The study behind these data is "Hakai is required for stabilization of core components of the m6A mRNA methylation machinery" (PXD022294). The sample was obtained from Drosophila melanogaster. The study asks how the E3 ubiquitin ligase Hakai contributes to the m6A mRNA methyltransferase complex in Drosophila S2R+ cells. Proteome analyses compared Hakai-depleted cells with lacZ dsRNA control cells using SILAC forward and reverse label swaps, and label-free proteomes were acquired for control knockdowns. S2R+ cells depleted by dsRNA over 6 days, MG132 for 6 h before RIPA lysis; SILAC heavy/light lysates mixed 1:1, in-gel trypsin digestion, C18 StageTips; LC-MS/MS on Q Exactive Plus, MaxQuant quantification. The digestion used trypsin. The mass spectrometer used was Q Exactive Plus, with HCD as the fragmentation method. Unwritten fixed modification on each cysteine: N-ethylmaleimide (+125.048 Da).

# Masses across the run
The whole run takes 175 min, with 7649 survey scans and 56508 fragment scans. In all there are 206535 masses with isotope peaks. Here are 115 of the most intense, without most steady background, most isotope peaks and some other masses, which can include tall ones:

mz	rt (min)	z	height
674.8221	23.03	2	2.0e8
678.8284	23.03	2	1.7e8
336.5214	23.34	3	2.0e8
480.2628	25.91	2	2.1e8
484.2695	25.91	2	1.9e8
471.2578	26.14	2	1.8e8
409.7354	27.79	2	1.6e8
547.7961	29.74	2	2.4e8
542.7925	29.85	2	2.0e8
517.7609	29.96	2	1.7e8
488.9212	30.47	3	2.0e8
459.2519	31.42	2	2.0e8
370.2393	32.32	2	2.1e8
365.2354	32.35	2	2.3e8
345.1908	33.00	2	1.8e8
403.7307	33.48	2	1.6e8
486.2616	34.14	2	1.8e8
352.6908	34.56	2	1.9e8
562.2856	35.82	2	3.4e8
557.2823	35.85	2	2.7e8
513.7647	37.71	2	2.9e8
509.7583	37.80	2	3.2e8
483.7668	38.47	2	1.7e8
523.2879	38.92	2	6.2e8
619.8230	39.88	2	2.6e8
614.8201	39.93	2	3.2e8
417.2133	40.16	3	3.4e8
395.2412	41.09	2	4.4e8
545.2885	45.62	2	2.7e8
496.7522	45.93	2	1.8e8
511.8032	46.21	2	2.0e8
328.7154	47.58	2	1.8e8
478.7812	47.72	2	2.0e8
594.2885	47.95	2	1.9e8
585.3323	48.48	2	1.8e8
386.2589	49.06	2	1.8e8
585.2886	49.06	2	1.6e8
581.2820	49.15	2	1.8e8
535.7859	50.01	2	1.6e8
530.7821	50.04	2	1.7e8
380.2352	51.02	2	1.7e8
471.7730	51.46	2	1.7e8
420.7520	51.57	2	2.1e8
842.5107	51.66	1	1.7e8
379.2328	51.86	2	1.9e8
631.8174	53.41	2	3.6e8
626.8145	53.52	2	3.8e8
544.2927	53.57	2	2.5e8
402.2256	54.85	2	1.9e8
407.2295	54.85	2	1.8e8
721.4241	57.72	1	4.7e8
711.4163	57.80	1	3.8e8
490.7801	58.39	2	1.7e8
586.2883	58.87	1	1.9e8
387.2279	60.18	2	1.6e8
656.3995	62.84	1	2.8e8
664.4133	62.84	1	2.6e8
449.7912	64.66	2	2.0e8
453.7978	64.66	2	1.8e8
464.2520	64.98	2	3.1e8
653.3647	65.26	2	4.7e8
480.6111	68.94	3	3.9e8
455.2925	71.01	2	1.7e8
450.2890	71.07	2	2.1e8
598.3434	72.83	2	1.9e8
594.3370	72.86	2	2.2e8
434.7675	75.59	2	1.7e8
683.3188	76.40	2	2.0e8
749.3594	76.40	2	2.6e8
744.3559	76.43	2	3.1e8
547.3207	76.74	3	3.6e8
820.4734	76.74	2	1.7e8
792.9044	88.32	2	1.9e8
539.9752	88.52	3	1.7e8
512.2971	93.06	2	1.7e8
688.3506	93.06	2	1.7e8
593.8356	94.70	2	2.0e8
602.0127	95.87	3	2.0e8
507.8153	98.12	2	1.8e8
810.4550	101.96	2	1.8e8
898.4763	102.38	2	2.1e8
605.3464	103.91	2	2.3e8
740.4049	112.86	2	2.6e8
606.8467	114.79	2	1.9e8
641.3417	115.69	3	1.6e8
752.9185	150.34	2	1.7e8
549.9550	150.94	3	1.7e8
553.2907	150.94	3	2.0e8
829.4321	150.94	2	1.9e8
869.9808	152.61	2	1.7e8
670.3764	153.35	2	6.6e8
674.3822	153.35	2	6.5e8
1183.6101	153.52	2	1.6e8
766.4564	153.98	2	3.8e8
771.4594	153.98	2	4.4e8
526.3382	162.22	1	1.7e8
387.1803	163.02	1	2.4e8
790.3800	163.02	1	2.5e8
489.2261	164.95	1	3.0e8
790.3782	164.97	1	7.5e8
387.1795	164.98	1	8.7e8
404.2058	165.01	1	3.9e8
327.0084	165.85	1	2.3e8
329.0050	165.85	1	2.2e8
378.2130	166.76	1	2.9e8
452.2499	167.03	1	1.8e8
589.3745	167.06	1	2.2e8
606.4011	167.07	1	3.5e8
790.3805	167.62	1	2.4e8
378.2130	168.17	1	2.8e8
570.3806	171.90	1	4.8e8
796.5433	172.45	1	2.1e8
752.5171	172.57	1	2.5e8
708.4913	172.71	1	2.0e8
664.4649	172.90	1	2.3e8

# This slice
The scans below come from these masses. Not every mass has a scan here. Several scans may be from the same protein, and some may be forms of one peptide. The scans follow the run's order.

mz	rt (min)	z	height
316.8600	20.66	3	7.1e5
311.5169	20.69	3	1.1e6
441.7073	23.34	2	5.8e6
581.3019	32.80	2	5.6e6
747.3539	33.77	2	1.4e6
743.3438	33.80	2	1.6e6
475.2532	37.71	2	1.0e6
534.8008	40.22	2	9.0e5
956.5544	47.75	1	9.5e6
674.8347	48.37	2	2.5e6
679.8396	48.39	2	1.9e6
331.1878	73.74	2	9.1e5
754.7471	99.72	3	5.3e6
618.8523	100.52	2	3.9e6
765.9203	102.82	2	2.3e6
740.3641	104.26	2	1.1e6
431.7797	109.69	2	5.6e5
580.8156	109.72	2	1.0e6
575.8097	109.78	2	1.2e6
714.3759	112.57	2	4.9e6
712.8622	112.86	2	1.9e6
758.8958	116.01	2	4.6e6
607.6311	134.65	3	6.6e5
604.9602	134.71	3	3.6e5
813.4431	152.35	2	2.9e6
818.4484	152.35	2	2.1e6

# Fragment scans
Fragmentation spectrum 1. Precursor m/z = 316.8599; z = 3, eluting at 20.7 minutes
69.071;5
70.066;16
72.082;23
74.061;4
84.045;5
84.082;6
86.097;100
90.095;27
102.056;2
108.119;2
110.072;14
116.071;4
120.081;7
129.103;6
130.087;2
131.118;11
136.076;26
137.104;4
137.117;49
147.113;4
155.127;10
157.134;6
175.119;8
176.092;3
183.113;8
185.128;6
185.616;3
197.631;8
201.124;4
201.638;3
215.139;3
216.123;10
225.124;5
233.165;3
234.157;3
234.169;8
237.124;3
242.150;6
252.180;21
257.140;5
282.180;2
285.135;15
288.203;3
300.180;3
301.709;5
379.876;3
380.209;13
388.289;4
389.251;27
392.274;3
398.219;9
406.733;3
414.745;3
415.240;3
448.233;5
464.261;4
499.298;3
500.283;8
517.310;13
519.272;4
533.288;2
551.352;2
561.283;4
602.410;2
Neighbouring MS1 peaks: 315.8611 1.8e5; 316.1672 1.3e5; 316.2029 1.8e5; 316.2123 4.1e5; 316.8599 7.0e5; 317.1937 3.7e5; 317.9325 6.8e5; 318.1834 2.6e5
Explained peaks:
  155.127 y1
  252.180 y2
  388.289 y3
  551.352 y4
  285.135 b2
  398.219 b3
  561.283 b4
  137.117 y1-H2O
  234.169 y2-H2O
  380.209 b3-H2O
  257.140 a2
  533.288 a4
  300.180 internal-YK(+8)
  70.066 P immonium
  86.097 L/I immonium
  110.072 H immonium
  120.081 F immonium
  136.076 Y immonium
Rank 1: HFLYK(+8)PK(+8) (confident, 99%)

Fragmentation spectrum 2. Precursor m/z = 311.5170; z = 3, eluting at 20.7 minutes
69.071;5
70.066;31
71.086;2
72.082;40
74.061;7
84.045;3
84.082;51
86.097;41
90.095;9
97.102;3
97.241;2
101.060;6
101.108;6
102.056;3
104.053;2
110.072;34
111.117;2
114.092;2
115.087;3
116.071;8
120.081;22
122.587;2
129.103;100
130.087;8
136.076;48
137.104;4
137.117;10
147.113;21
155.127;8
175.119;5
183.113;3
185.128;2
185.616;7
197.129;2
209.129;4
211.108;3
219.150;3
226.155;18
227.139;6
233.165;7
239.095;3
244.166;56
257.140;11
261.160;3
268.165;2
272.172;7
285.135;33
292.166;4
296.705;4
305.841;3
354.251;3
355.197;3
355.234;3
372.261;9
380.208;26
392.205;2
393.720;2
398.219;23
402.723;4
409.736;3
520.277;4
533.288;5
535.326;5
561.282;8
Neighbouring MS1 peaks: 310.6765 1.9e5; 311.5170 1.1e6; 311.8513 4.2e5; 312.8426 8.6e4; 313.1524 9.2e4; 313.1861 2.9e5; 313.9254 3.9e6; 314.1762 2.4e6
Compared with scan 1, the neutral mass is about 16.03 Da lighter. Recurring here: that scan's b2, b3 and b4. Shifted by that mass: scan 1's y3 to 372.261, y4 to 535.326.
Explained peaks:
  147.113 y1
  74.061 y1++
  244.166 y2
  122.587 y2++
  372.261 y3
  535.326 y4
  268.165 y4++
  285.135 b2
  398.219 b3
  561.282 b4
  393.720 b6++
  129.103 y1-H2O
  130.087 y1-NH3
  226.155 y2-H2O
  227.139 y2-NH3
  354.251 y3-H2O
  355.234 y3-NH3
  380.208 b3-H2O
  257.140 a2
  533.288 a4
  305.841 prec-NH3+++
  233.165 internal-FL-CO
  261.160 internal-FL
  292.166 internal-YK
  70.066 P immonium
  84.082 K-NH3 immonium
  86.097 L/I immonium
  101.108 K immonium
  110.072 H immonium
  120.081 F immonium
  136.076 Y immonium
Rank 1: HFLYKPK (confident, 99%)

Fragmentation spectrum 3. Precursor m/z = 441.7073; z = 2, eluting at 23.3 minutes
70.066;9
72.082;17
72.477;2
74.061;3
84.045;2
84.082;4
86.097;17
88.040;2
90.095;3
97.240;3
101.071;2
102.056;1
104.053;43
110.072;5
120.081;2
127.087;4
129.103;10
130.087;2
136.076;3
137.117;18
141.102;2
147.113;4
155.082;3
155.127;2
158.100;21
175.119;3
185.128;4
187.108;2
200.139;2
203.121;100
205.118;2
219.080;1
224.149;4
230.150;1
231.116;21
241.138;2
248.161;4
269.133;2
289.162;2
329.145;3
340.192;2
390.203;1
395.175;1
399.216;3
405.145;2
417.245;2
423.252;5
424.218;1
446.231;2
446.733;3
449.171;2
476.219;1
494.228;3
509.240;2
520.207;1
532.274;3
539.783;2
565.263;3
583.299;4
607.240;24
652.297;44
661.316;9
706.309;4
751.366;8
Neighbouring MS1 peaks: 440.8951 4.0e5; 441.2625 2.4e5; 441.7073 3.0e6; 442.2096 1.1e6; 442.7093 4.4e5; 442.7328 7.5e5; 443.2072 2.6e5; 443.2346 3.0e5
Explained peaks: no assignments
Rank 1: unidentified

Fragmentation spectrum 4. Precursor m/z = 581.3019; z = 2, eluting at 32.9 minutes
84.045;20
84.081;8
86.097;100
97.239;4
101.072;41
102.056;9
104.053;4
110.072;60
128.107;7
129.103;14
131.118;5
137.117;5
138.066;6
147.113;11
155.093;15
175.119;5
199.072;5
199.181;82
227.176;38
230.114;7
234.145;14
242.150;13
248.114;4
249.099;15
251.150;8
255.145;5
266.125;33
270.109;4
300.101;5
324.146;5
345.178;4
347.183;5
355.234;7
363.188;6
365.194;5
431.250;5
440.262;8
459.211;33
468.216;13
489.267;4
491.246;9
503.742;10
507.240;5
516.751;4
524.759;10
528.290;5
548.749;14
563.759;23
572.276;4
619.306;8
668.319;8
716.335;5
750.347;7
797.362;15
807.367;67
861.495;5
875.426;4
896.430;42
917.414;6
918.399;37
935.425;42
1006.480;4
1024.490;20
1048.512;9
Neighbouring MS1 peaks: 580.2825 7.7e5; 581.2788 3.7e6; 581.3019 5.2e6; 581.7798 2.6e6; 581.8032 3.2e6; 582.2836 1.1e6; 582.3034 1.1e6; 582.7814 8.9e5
Explained peaks: no assignments
Rank 1: no confident match
A peptide near this m/z would explain some peaks: HQVECPAPR, 2+, precursor 581.28. Ions: y1 175.119, b2 266.125, b3 365.194, y4 440.262, y5 668.319, y6 797.362, y7 896.430, y8 1024.490

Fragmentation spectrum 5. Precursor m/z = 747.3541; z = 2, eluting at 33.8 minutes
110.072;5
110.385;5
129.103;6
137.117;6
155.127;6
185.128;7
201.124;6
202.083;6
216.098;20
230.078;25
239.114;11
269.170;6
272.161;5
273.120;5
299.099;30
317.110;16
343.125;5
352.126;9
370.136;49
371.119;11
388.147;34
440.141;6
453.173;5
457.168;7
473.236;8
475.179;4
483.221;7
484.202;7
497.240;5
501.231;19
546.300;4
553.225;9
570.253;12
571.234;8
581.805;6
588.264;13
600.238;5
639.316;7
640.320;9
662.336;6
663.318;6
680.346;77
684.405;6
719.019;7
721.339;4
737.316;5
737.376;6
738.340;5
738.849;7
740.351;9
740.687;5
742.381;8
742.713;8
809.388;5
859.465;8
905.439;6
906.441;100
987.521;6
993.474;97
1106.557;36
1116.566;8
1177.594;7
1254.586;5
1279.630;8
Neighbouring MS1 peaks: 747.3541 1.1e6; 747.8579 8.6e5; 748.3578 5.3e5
Explained peaks:
  155.127 y1
  269.170 y2
  680.346 y6
  809.388 y7
  906.441 y8
  993.474 y9
  497.240 y9++
  1106.557 y10
  1177.594 y11
  230.078 b2
  317.110 b3
  388.147 b4
  501.231 b5
  588.264 b6
  137.117 y1-H2O
  662.336 y6-H2O
  663.318 y6-NH3
  299.099 b3-H2O
  370.136 b4-H2O
  371.119 b4-NH3
  483.221 b5-H2O
  484.202 b5-NH3
  570.253 b6-H2O
  571.234 b6-NH3
  202.083 a2
  473.236 a5
  738.340 prec-H2O++
  185.128 internal-AL
  201.124 internal-LS
  272.161 internal-SAL
  273.120 internal-NSA
Rank 1: DNSALSPEPGQENK(+8) (confident, 99%)

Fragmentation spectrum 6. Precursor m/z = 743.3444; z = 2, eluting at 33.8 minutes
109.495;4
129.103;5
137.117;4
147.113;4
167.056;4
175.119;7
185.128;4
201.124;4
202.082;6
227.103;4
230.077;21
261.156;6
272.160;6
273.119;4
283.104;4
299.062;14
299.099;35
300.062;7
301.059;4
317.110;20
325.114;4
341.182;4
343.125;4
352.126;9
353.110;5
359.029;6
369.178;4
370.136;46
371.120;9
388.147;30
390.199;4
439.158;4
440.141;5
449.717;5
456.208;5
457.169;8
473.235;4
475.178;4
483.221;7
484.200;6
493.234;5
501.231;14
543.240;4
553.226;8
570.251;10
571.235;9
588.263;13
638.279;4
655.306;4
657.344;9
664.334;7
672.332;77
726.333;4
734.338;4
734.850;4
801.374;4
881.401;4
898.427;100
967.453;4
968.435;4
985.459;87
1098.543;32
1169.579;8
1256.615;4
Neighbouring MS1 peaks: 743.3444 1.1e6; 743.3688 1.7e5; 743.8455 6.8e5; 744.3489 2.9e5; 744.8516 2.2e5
Against scan 5, this peptide measures about 8.02 Da lighter. Shared peaks include scan 5's b2, b3, b4, b5 and b6. Shifted by that mass: that scan's y1 to 147.113, y2 to 261.156, y6 to 672.332, y7 to 801.374, y8 to 898.427.
Explained peaks:
  147.113 y1
  261.156 y2
  390.199 y3
  672.332 y6
  801.374 y7
  898.427 y8
  449.717 y8++
  985.459 y9
  493.234 y9++
  1098.543 y10
  1169.579 y11
  1256.615 y12
  230.077 b2
  317.110 b3
  388.147 b4
  501.231 b5
  588.263 b6
  968.435 b10
  129.103 y1-H2O
  655.306 y6-NH3
  881.401 y8-NH3
  967.453 y9-H2O
  299.099 b3-H2O
  370.136 b4-H2O
  371.120 b4-NH3
  483.221 b5-H2O
  484.200 b5-NH3
  570.251 b6-H2O
  571.235 b6-NH3
  202.082 a2
  473.235 a5
  734.338 prec-H2O++
  185.128 internal-AL
  201.124 internal-LS
  227.103 internal-PE
  272.160 internal-SAL
  273.119 internal-NSA
  638.279 internal-PEPGQE
Rank 1: DNSALSPEPGQENK (confident, 99%)

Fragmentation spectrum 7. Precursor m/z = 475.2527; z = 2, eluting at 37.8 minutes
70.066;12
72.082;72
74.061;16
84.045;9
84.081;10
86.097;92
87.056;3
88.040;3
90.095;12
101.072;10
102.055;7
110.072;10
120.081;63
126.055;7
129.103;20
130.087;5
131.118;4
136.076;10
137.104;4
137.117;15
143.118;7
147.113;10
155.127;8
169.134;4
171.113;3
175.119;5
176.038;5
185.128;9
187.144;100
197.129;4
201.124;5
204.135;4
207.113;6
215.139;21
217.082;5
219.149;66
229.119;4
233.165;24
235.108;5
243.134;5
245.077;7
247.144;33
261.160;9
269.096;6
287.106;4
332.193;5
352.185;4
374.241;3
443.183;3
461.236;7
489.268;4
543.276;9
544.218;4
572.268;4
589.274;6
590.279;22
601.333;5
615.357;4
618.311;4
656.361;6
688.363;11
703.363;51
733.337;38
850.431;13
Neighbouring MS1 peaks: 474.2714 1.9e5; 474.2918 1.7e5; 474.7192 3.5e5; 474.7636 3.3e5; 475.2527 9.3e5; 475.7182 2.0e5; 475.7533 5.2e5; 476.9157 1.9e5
Explained peaks:
  147.113 y1
  204.135 y2
  332.193 y3
  461.236 y4
  590.279 y5
  703.363 y6
  352.185 y6++
  850.431 y7
  247.144 b2
  489.268 b4
  618.311 b5
  129.103 y1-H2O
  130.087 y1-NH3
  572.268 y5-H2O
  219.149 a2
  215.139 internal-IE-CO
  233.165 internal-FI-CO
  243.134 internal-IE
  261.160 internal-FI
  72.082 V immonium
  84.045 E-H2O immonium
  84.081 K-NH3 immonium
  86.097 L/I immonium
  101.072 Q immonium
  102.055 E immonium
  120.081 F immonium
Rank 1: VFIEEQGK (confident, 99%)

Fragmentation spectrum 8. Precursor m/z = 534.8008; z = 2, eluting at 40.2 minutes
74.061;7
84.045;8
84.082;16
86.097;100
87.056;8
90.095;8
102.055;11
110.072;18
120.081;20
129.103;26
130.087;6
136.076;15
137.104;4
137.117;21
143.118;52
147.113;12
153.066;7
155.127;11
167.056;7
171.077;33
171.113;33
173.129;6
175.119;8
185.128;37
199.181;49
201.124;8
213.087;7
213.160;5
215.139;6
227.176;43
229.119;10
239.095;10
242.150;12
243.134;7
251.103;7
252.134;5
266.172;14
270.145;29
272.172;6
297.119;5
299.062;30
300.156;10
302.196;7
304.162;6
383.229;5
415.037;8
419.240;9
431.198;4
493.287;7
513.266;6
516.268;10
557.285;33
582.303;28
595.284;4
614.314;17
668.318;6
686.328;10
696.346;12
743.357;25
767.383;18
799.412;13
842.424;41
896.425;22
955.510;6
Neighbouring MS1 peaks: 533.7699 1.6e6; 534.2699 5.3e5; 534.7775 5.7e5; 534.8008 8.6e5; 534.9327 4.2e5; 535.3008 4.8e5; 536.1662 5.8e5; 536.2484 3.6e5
Explained peaks:
  185.128 y1
  513.266 y4
  614.314 y5
  743.357 y6
  842.424 y7
  955.510 y8
  227.176 b2
  199.181 a2
  74.061 T immonium
  84.045 E-H2O immonium
  86.097 L/I immonium
  102.055 E immonium
Rank 1: ILVETAQER(+10) (confident, 99%)

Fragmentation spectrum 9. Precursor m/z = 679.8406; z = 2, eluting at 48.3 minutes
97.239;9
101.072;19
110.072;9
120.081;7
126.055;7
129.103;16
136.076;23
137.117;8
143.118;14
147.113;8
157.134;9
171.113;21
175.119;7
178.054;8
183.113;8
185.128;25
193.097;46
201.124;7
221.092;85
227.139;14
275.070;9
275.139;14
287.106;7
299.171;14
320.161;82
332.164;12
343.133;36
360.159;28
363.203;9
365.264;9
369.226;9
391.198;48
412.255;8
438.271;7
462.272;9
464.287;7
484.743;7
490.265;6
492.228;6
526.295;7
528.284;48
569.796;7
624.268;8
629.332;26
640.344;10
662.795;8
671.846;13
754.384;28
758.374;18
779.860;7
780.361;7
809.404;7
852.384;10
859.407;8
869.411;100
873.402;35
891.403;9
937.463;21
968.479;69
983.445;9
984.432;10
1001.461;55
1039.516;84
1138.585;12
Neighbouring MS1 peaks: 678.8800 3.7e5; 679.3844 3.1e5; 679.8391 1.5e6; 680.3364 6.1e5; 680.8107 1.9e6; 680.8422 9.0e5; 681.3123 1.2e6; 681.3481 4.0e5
Explained peaks:
  185.128 y1
  299.171 y2
  412.255 y3
  526.295 y4
  640.344 y5
  754.384 y6
  869.411 y7
  968.479 y8
  484.743 y8++
  1039.516 y9
  1138.585 y10
  569.796 y10++
  221.092 b2
  320.161 b3
  391.198 b4
  490.265 b5
  852.384 y7-NH3
  193.097 a2
  363.203 a4
  462.272 a5
  143.118 internal-VA-CO
  171.113 internal-VA
  136.076 Y immonium
Rank 1: GYVAVDNNNLNR(+10) (confident, 99%)

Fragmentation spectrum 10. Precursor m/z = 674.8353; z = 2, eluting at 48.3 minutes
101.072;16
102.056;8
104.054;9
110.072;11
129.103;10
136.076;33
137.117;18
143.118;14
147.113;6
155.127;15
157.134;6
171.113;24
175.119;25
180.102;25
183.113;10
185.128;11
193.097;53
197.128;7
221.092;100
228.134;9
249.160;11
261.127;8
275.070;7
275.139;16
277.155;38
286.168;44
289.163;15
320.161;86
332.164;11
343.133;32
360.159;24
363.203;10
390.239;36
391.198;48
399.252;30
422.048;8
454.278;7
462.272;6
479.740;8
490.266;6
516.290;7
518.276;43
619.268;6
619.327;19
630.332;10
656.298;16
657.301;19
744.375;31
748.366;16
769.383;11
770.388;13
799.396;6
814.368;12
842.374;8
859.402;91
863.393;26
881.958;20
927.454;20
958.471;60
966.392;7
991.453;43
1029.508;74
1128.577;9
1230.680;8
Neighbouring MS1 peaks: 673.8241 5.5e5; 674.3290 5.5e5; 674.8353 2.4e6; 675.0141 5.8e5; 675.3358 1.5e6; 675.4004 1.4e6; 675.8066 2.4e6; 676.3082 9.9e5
Relative to scan 9, this peptide measures about 10.01 Da lighter. Shared peaks include scan 9's b2, b3, b4 and b5. Moved by the same mass: scan 9's y1 to 175.119, y2 to 289.163, y4 to 516.290, y5 to 630.332, y6 to 744.375.
Explained peaks:
  175.119 y1
  289.163 y2
  516.290 y4
  630.332 y5
  744.375 y6
  859.402 y7
  958.471 y8
  479.740 y8++
  1029.508 y9
  1128.577 y10
  221.092 b2
  320.161 b3
  391.198 b4
  490.266 b5
  842.374 y7-NH3
  193.097 a2
  363.203 a4
  462.272 a5
  143.118 internal-VA-CO
  171.113 internal-VA
  228.134 internal-NL
  136.076 Y immonium
Rank 1: GYVAVDNNNLNR (confident, 99%)

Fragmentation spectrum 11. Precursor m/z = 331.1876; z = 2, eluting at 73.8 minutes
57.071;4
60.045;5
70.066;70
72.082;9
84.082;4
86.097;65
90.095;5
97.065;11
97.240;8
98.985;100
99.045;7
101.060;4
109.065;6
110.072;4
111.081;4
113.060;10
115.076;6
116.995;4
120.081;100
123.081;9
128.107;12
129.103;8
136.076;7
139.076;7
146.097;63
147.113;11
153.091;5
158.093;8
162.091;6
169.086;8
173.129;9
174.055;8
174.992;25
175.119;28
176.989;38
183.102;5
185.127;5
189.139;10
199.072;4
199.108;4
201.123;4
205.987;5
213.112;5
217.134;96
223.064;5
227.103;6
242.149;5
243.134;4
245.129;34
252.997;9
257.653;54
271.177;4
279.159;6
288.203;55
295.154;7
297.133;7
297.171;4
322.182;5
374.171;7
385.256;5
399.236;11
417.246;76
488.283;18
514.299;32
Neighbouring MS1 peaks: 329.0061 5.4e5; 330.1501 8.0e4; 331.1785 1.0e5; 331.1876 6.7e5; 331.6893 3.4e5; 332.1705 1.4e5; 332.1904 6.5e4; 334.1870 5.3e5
Explained peaks: no assignments
Rank 1: unassigned

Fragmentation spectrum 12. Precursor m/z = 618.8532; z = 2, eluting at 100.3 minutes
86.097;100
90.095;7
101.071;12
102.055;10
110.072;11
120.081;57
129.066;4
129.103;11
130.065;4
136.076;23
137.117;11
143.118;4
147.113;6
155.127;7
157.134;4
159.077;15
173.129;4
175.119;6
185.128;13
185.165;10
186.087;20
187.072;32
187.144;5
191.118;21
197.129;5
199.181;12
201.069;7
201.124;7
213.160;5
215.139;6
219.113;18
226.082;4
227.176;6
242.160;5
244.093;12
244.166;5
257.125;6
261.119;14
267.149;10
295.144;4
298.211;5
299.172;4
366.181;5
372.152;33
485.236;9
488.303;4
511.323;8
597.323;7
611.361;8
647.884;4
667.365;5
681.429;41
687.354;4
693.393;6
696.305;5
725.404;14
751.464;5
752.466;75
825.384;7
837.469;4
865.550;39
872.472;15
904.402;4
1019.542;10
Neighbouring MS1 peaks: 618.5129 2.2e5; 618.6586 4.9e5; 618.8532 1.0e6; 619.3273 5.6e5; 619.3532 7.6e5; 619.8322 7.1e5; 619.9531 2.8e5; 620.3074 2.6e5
Explained peaks: no assignments
Rank 1: unknown

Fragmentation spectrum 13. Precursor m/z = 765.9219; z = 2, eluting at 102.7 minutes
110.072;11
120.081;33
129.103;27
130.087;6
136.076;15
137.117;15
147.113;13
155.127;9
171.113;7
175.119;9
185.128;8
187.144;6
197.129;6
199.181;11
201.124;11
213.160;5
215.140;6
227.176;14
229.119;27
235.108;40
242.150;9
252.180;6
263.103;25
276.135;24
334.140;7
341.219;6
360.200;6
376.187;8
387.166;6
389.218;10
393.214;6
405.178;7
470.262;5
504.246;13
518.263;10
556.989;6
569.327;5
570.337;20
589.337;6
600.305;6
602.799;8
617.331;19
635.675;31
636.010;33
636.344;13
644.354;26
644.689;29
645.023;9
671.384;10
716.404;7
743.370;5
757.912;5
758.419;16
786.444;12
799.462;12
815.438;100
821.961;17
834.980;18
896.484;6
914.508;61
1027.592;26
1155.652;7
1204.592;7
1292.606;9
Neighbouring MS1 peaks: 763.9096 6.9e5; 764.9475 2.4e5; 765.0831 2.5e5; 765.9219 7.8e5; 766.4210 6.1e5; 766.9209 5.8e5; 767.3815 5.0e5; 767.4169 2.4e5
Explained peaks:
  175.119 y1
  360.200 y3
  570.337 y5
  671.384 y6
  758.419 y7
  815.438 y8
  914.508 y9
  1027.592 y10
  1155.652 y11
  229.119 b2
  376.187 b3
  504.246 b4
  617.331 b5
  716.404 b6
  569.327 y11-H2O++
  600.305 b5-NH3
  201.124 a2
  589.337 a5
  185.128 internal-IA
  213.160 internal-LV
  242.150 internal-QL
  276.135 internal-FQ
  341.219 internal-QLV
  387.166 internal-EFQ-H2O
  389.218 internal-FQL
  405.178 internal-EFQ
  518.263 internal-EFQL
  120.081 F immonium
Rank 1: VEFQLVGSTPIANR (confident, 99%)

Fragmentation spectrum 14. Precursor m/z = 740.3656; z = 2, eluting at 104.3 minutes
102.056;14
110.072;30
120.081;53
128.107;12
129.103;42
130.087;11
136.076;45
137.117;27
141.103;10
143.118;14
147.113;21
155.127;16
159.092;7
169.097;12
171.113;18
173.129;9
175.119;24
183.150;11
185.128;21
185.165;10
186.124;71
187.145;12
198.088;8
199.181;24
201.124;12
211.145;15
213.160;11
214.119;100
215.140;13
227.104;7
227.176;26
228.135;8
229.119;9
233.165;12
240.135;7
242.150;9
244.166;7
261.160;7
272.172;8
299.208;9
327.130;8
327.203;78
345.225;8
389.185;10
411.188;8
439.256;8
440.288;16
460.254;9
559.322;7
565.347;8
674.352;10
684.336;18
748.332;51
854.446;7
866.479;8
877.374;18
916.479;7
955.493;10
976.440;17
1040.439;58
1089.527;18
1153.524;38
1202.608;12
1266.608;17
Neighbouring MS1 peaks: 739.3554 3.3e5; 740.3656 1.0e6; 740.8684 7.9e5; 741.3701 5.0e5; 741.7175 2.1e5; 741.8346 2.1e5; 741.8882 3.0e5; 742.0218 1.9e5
Explained peaks:
  185.128 y1
  242.150 y2
  389.185 y3
  748.332 y6
  877.374 y7
  1040.439 y8
  1153.524 y9
  1266.608 y10
  214.119 b2
  327.203 b3
  440.288 b4
  684.336 y6-CH4SO
  976.440 y8-CH4SO
  1089.527 y9-CH4SO
  1202.608 y10-CH4SO
  186.124 a2
  299.208 a3
  185.165 internal-VI-CO
  199.181 internal-II-CO
  213.160 internal-VI
  227.104 internal-EP
  227.176 internal-II
  102.056 E immonium
  120.081 F immonium
  136.076 Y immonium
Rank 1: NVIIYEPFDM(ox)GR(+10) (confident, 99%)

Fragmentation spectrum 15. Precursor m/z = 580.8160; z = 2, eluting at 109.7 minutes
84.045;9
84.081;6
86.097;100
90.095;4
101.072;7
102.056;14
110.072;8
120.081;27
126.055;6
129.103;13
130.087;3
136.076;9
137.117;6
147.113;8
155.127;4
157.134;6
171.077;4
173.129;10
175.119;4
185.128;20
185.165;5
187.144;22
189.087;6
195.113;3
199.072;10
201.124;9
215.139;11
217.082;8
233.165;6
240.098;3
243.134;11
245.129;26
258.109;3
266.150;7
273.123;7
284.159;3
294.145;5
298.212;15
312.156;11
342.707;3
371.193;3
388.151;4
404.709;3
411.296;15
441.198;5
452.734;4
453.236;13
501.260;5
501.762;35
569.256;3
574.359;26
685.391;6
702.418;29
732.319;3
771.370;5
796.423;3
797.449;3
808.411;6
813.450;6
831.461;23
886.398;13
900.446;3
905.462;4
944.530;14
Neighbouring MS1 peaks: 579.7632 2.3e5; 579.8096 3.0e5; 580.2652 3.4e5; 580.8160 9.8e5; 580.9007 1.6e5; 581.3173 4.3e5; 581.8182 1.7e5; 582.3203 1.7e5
Explained peaks:
  185.128 y1
  298.212 y2
  411.296 y3
  574.359 y4
  702.418 y5
  831.461 y6
  217.082 b2
  685.391 y5-NH3
  813.450 y6-H2O
  199.072 b2-H2O
  312.156 b3-H2O
  441.198 b4-H2O
  569.256 b5-H2O
  732.319 b6-H2O
  102.056 a1
  189.087 a2
  173.129 internal-SL-CO
  201.124 internal-SL
  215.139 internal-LE-CO
  240.098 internal-EQ-H2O
  243.134 internal-LE
  258.109 internal-EQ
  371.193 internal-LEQ
  84.045 E-H2O immonium
  86.097 L/I immonium
  101.072 Q immonium
  136.076 Y immonium
Rank 1: ESLEQYLLR(+10) (confident, 99%)

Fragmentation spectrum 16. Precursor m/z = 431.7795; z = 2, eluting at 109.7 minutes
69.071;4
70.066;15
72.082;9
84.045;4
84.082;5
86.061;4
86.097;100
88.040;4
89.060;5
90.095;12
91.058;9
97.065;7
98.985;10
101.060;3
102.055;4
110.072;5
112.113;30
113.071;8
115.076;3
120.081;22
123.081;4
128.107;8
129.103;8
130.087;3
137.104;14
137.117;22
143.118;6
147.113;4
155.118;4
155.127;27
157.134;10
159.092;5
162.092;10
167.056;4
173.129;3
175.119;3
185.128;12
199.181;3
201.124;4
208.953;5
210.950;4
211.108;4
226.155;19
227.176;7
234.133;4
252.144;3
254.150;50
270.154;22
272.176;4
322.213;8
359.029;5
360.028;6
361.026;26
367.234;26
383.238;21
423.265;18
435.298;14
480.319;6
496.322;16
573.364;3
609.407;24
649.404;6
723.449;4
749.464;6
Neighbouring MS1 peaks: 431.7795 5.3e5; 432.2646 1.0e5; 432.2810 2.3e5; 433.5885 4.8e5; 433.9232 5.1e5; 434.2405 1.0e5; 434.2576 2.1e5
Explained peaks:
  155.127 y1
  496.322 y4
  609.407 y5
  254.150 b2
  367.234 b3
  137.117 y1-H2O
  226.155 a2
  423.265 prec-NH3++
  86.097 L/I immonium
  88.040 D immonium
Rank 1: SR(+10)LDLLK(+8) (tentative, 60%) / SR(+10)LLDLK(+8) (doubtful, 10%)

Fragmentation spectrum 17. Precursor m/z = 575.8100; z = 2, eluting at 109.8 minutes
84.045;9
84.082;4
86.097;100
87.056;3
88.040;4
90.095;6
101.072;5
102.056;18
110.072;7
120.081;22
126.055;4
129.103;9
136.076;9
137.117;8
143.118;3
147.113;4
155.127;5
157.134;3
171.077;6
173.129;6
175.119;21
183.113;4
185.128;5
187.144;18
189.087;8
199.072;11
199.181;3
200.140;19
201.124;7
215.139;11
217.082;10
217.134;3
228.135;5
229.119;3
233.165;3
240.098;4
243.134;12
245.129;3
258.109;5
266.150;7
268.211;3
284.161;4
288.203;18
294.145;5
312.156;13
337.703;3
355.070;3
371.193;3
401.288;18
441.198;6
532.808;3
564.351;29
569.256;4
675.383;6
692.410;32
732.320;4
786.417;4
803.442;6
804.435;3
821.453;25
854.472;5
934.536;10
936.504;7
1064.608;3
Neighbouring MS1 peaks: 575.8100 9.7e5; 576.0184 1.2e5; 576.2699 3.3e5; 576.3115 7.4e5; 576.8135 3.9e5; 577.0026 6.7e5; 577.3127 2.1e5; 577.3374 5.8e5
Relative to scan 15, this peptide measures about 10.01 Da lighter. The peaks in common include scan 15's b2. Shifted by that mass: scan 15's y1 to 175.119, y2 to 288.203, y3 to 401.288, y4 to 564.351, y5 to 692.410.
Explained peaks:
  175.119 y1
  288.203 y2
  401.288 y3
  564.351 y4
  692.410 y5
  821.453 y6
  934.536 y7
  217.082 b2
  675.383 y5-NH3
  803.442 y6-H2O
  199.072 b2-H2O
  312.156 b3-H2O
  441.198 b4-H2O
  569.256 b5-H2O
  732.320 b6-H2O
  102.056 a1
  189.087 a2
  173.129 internal-SL-CO
  183.113 internal-SL-H2O
  201.124 internal-SL
  215.139 internal-LE-CO
  240.098 internal-EQ-H2O
  243.134 internal-LE
  258.109 internal-EQ
  371.193 internal-LEQ
  84.045 E-H2O immonium
  86.097 L/I immonium
  101.072 Q immonium
  136.076 Y immonium
Rank 1: ESLEQYLLR (confident, 99%)

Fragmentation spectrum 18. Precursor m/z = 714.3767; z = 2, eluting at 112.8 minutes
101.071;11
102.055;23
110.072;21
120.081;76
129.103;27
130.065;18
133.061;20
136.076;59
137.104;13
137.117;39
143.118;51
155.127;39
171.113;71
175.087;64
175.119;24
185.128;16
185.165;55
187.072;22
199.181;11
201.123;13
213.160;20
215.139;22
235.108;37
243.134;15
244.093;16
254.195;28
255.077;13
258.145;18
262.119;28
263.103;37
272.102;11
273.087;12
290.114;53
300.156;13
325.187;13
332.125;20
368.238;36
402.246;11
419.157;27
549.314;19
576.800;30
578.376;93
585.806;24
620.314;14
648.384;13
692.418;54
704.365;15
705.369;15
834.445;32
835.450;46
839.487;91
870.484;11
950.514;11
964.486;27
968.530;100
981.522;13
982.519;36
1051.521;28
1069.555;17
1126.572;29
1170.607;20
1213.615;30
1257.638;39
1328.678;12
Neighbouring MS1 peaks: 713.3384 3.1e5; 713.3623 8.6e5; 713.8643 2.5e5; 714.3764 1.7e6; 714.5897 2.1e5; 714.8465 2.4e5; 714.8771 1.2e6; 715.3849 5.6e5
Explained peaks:
  175.119 y1
  402.246 y3
  549.314 y4
  648.384 y5
  834.445 y7
  981.522 y8
  171.113 b2
  300.156 b3
  964.486 y8-NH3
  1051.521 y9-NH3
  143.118 a2
  101.071 Q immonium
  102.055 E immonium
  120.081 F immonium
  835.450 y7 isotope
  982.519 y8 isotope
Rank 1: LGEGSFGEVFQVR as its M+3 isotope (fairly confident, 90%)

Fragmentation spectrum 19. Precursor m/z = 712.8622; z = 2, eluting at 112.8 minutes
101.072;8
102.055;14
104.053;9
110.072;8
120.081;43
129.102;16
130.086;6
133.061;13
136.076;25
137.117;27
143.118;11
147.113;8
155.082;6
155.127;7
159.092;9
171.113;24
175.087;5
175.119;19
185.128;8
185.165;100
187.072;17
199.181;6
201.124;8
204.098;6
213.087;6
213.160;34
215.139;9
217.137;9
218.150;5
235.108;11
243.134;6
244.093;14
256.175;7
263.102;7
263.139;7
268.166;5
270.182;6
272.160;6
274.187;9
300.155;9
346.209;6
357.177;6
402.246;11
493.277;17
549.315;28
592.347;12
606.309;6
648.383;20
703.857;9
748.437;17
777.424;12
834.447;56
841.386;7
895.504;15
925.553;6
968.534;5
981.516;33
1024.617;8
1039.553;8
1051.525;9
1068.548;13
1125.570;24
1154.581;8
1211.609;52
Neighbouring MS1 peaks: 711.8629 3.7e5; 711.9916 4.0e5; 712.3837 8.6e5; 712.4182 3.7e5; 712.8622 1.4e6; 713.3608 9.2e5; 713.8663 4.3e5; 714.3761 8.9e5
Explained peaks:
  175.119 y1
  274.187 y2
  402.246 y3
  549.315 y4
  648.383 y5
  777.424 y6
  834.447 y7
  981.516 y8
  1068.548 y9
  1125.570 y10
  171.113 b2
  300.155 b3
  357.177 b4
  256.175 y2-H2O
  1051.525 y9-NH3
  143.118 a2
  272.160 a3
  703.857 prec-H2O++
  244.093 internal-GEG
  101.072 Q immonium
  102.055 E immonium
  120.081 F immonium
Rank 1: LGEGSFGEVFQVR (confident, 99%)

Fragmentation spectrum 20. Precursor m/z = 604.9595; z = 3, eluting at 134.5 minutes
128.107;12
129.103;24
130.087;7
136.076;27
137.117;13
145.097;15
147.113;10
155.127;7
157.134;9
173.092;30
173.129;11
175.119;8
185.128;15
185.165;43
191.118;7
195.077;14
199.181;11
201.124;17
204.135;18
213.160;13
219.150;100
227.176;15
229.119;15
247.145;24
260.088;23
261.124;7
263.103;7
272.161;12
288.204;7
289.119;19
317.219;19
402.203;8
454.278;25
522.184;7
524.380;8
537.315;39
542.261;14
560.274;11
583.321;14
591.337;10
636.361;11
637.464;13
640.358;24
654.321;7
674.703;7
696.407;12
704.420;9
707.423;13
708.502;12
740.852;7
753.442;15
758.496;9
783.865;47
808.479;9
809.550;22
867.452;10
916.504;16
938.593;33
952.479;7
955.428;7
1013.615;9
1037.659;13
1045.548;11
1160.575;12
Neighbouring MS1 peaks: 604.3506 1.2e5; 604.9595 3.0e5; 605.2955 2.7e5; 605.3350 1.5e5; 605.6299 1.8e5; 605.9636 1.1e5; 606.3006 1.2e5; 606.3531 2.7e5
Explained peaks:
  147.113 y1
  204.135 y2
  317.219 y3
  454.278 y4
  640.358 y5
  753.442 y6
  916.504 y7
  1045.548 y8
  1160.575 y9
  654.321 y10++
  783.865 y13++
  247.145 b2
  129.103 y1-H2O
  130.087 y1-NH3
  219.150 a2
  260.088 internal-SGD
  136.076 Y immonium
Rank 1: FVSGDFDEYLWHLGK (confident, 99%)

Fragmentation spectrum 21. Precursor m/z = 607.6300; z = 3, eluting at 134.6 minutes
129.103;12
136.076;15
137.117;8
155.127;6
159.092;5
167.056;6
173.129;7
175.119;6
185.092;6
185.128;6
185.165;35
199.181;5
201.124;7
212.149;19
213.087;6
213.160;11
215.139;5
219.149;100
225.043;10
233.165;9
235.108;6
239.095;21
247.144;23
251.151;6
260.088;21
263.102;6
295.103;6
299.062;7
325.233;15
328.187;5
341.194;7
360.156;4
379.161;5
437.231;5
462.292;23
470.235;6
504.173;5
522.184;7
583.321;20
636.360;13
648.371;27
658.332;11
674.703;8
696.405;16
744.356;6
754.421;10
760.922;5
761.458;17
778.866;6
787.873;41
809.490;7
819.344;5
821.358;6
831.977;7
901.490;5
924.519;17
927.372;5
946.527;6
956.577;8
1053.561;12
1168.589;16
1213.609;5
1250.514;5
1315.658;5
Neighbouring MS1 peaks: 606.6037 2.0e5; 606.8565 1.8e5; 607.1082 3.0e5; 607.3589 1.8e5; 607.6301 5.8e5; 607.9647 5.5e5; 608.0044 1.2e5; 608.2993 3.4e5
Relative to scan 20, this peptide measures about 8.01 Da heavier. Recurring here: that scan's b2. Moved by the same mass: that scan's y1 to 155.127, y2 to 212.149, y3 to 325.233, y4 to 462.292, y5 to 648.371.
Explained peaks:
  155.127 y1
  212.149 y2
  325.233 y3
  462.292 y4
  648.371 y5
  761.458 y6
  924.519 y7
  1053.561 y8
  1168.589 y9
  1315.658 y10
  658.332 y10++
  744.356 y12++
  787.873 y13++
  247.144 b2
  137.117 y1-H2O
  778.866 y13-H2O++
  219.149 a2
  235.108 internal-DF-CO
  251.151 internal-HL
  260.088 internal-SGD
  263.102 internal-DF
  437.231 internal-LWH
  136.076 Y immonium
  159.092 W immonium
Rank 1: FVSGDFDEYLWHLGK(+8) (confident, 99%)

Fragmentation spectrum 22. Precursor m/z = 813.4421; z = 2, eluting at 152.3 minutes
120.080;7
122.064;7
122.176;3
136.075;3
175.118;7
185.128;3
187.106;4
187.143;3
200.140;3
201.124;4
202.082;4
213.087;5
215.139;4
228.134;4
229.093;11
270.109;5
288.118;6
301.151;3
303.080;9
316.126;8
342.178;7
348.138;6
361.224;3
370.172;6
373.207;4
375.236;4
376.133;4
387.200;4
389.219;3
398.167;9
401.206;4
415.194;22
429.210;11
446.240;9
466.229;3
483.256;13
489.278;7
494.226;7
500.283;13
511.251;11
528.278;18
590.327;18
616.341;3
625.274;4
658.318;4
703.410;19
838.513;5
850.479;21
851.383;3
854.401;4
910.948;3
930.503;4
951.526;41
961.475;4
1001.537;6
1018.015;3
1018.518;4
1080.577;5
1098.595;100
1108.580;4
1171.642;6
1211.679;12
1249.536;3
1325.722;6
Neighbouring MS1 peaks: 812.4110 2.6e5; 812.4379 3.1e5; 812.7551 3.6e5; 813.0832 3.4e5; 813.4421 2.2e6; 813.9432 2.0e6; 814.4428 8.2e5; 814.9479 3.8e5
Explained peaks:
  175.118 y1
  375.236 y3
  489.278 y4
  590.327 y5
  703.410 y6
  850.479 y7
  951.526 y8
  1098.595 y9
  1211.679 y10
  1325.722 y11
  187.106 b2
  301.151 b3
  415.194 b4
  528.278 b5
  1080.577 y9-H2O
  398.167 b4-NH3
  511.251 b5-NH3
  658.318 b6-NH3
  387.200 a4
  500.283 a5
  187.143 internal-LT-CO
  200.140 internal-NI-CO
  201.124 internal-SI
  202.082 internal-SN
  215.139 internal-LT
  228.134 internal-NI
  229.093 internal-NN
  316.126 internal-SNN
  342.178 internal-NNI
  429.210 internal-SNNI
  120.080 F immonium
Rank 1: VSNNIFTFLTNSIR (confident, 99%)

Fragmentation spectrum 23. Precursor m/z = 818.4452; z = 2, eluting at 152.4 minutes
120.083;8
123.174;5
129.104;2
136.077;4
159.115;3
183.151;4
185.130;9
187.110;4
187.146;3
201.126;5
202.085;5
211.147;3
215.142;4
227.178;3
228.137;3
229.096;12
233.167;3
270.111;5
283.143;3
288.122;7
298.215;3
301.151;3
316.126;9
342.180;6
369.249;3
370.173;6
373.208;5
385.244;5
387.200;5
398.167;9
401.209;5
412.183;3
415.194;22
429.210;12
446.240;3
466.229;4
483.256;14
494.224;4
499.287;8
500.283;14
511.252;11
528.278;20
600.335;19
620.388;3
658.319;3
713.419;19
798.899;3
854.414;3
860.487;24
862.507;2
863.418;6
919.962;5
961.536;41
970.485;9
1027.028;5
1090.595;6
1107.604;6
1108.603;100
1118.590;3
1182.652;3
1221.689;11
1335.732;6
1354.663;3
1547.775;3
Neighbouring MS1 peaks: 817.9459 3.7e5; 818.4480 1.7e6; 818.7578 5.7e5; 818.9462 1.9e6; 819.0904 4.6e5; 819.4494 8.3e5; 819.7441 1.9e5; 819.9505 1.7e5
Against scan 22, the neutral mass is about 10.01 Da heavier. Shared peaks include scan 22's b2, b3, b4 and b5. Moved by the same mass: scan 22's y1 to 185.130, y3 to 385.244, y4 to 499.287, y5 to 600.335, y6 to 713.419.
Explained peaks:
  185.130 y1
  298.215 y2
  385.244 y3
  499.287 y4
  600.335 y5
  713.419 y6
  860.487 y7
  961.536 y8
  1108.603 y9
  1221.689 y10
  1335.732 y11
  187.110 b2
  301.151 b3
  415.194 b4
  528.278 b5
  1090.595 y9-H2O
  283.143 b3-H2O
  398.167 b4-NH3
  511.252 b5-NH3
  658.319 b6-NH3
  159.115 a2
  387.200 a4
  500.283 a5
  201.126 internal-SI
  202.085 internal-SN
  229.096 internal-NN
  316.126 internal-SNN
  342.180 internal-NNI
  429.210 internal-SNNI
  120.083 F immonium
Rank 1: VSNNIFTFLTNSIR(+10) (confident, 99%)

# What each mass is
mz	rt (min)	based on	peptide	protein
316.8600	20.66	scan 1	HFLYK(+8)PK(+8)	Mon1
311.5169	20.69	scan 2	HFLYKPK	Mon1
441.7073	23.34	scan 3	unknown	-
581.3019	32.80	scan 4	unknown	-
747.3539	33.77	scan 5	DNSALSPEPGQENK(+8)	Mon1
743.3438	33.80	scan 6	DNSALSPEPGQENK	Mon1
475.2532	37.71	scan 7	VFIEEQGK	CG3251
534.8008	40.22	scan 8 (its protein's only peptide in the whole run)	ILVETAQER(+10)	Psn (rests on one peptide)
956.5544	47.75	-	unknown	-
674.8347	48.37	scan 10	GYVAVDNNNLNR	Myt1
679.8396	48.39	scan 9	GYVAVDNNNLNR(+10)	Myt1
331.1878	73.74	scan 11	unknown	-
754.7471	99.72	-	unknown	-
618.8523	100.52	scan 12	unknown	-
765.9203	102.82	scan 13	VEFQLVGSTPIANR	Myt1
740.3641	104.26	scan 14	NVIIYEPFDM(ox)GR(+10)	CG3251
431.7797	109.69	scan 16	SR(+10)LDLLK(+8) (uncertain)	Myt1, if the peptide is right
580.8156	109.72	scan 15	ESLEQYLLR(+10)	Myt1
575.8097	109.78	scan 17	ESLEQYLLR	Myt1
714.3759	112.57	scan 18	LGEGSFGEVFQVR as its M+3 isotope	Myt1
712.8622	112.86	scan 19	LGEGSFGEVFQVR	Myt1
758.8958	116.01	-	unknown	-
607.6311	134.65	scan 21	FVSGDFDEYLWHLGK(+8)	CG3251
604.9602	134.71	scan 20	FVSGDFDEYLWHLGK	CG3251
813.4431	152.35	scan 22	VSNNIFTFLTNSIR	Mon1
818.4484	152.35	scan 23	VSNNIFTFLTNSIR(+10)	Mon1

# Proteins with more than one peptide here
- Scans 1, 2, 5, 6, 22 and 23: 3 peptides of Vacuolar fusion protein MON1 homolog (Mon1, Q9VR38). These scans cover residues 60-73, 249-262 and 420-426 of its 528 residues.
- Scans 7, 14, 20 and 21: 3 peptides of OTU domain-containing protein CG3251 (CG3251, Q9VR20). These scans cover residues 77-91, 111-122 and 338-345 of its 495 residues.
- Scans 9, 10, 13, 15, 17, 18 and 19: 4 peptides of Membrane-associated tyrosine- and threonine-specific cdc2-inhibitory kinase (Myt1, Q9NI63). These scans cover residues 39-50, 108-120, 184-192 and 431-444 of its 533 residues. Scan 16 may belong here too.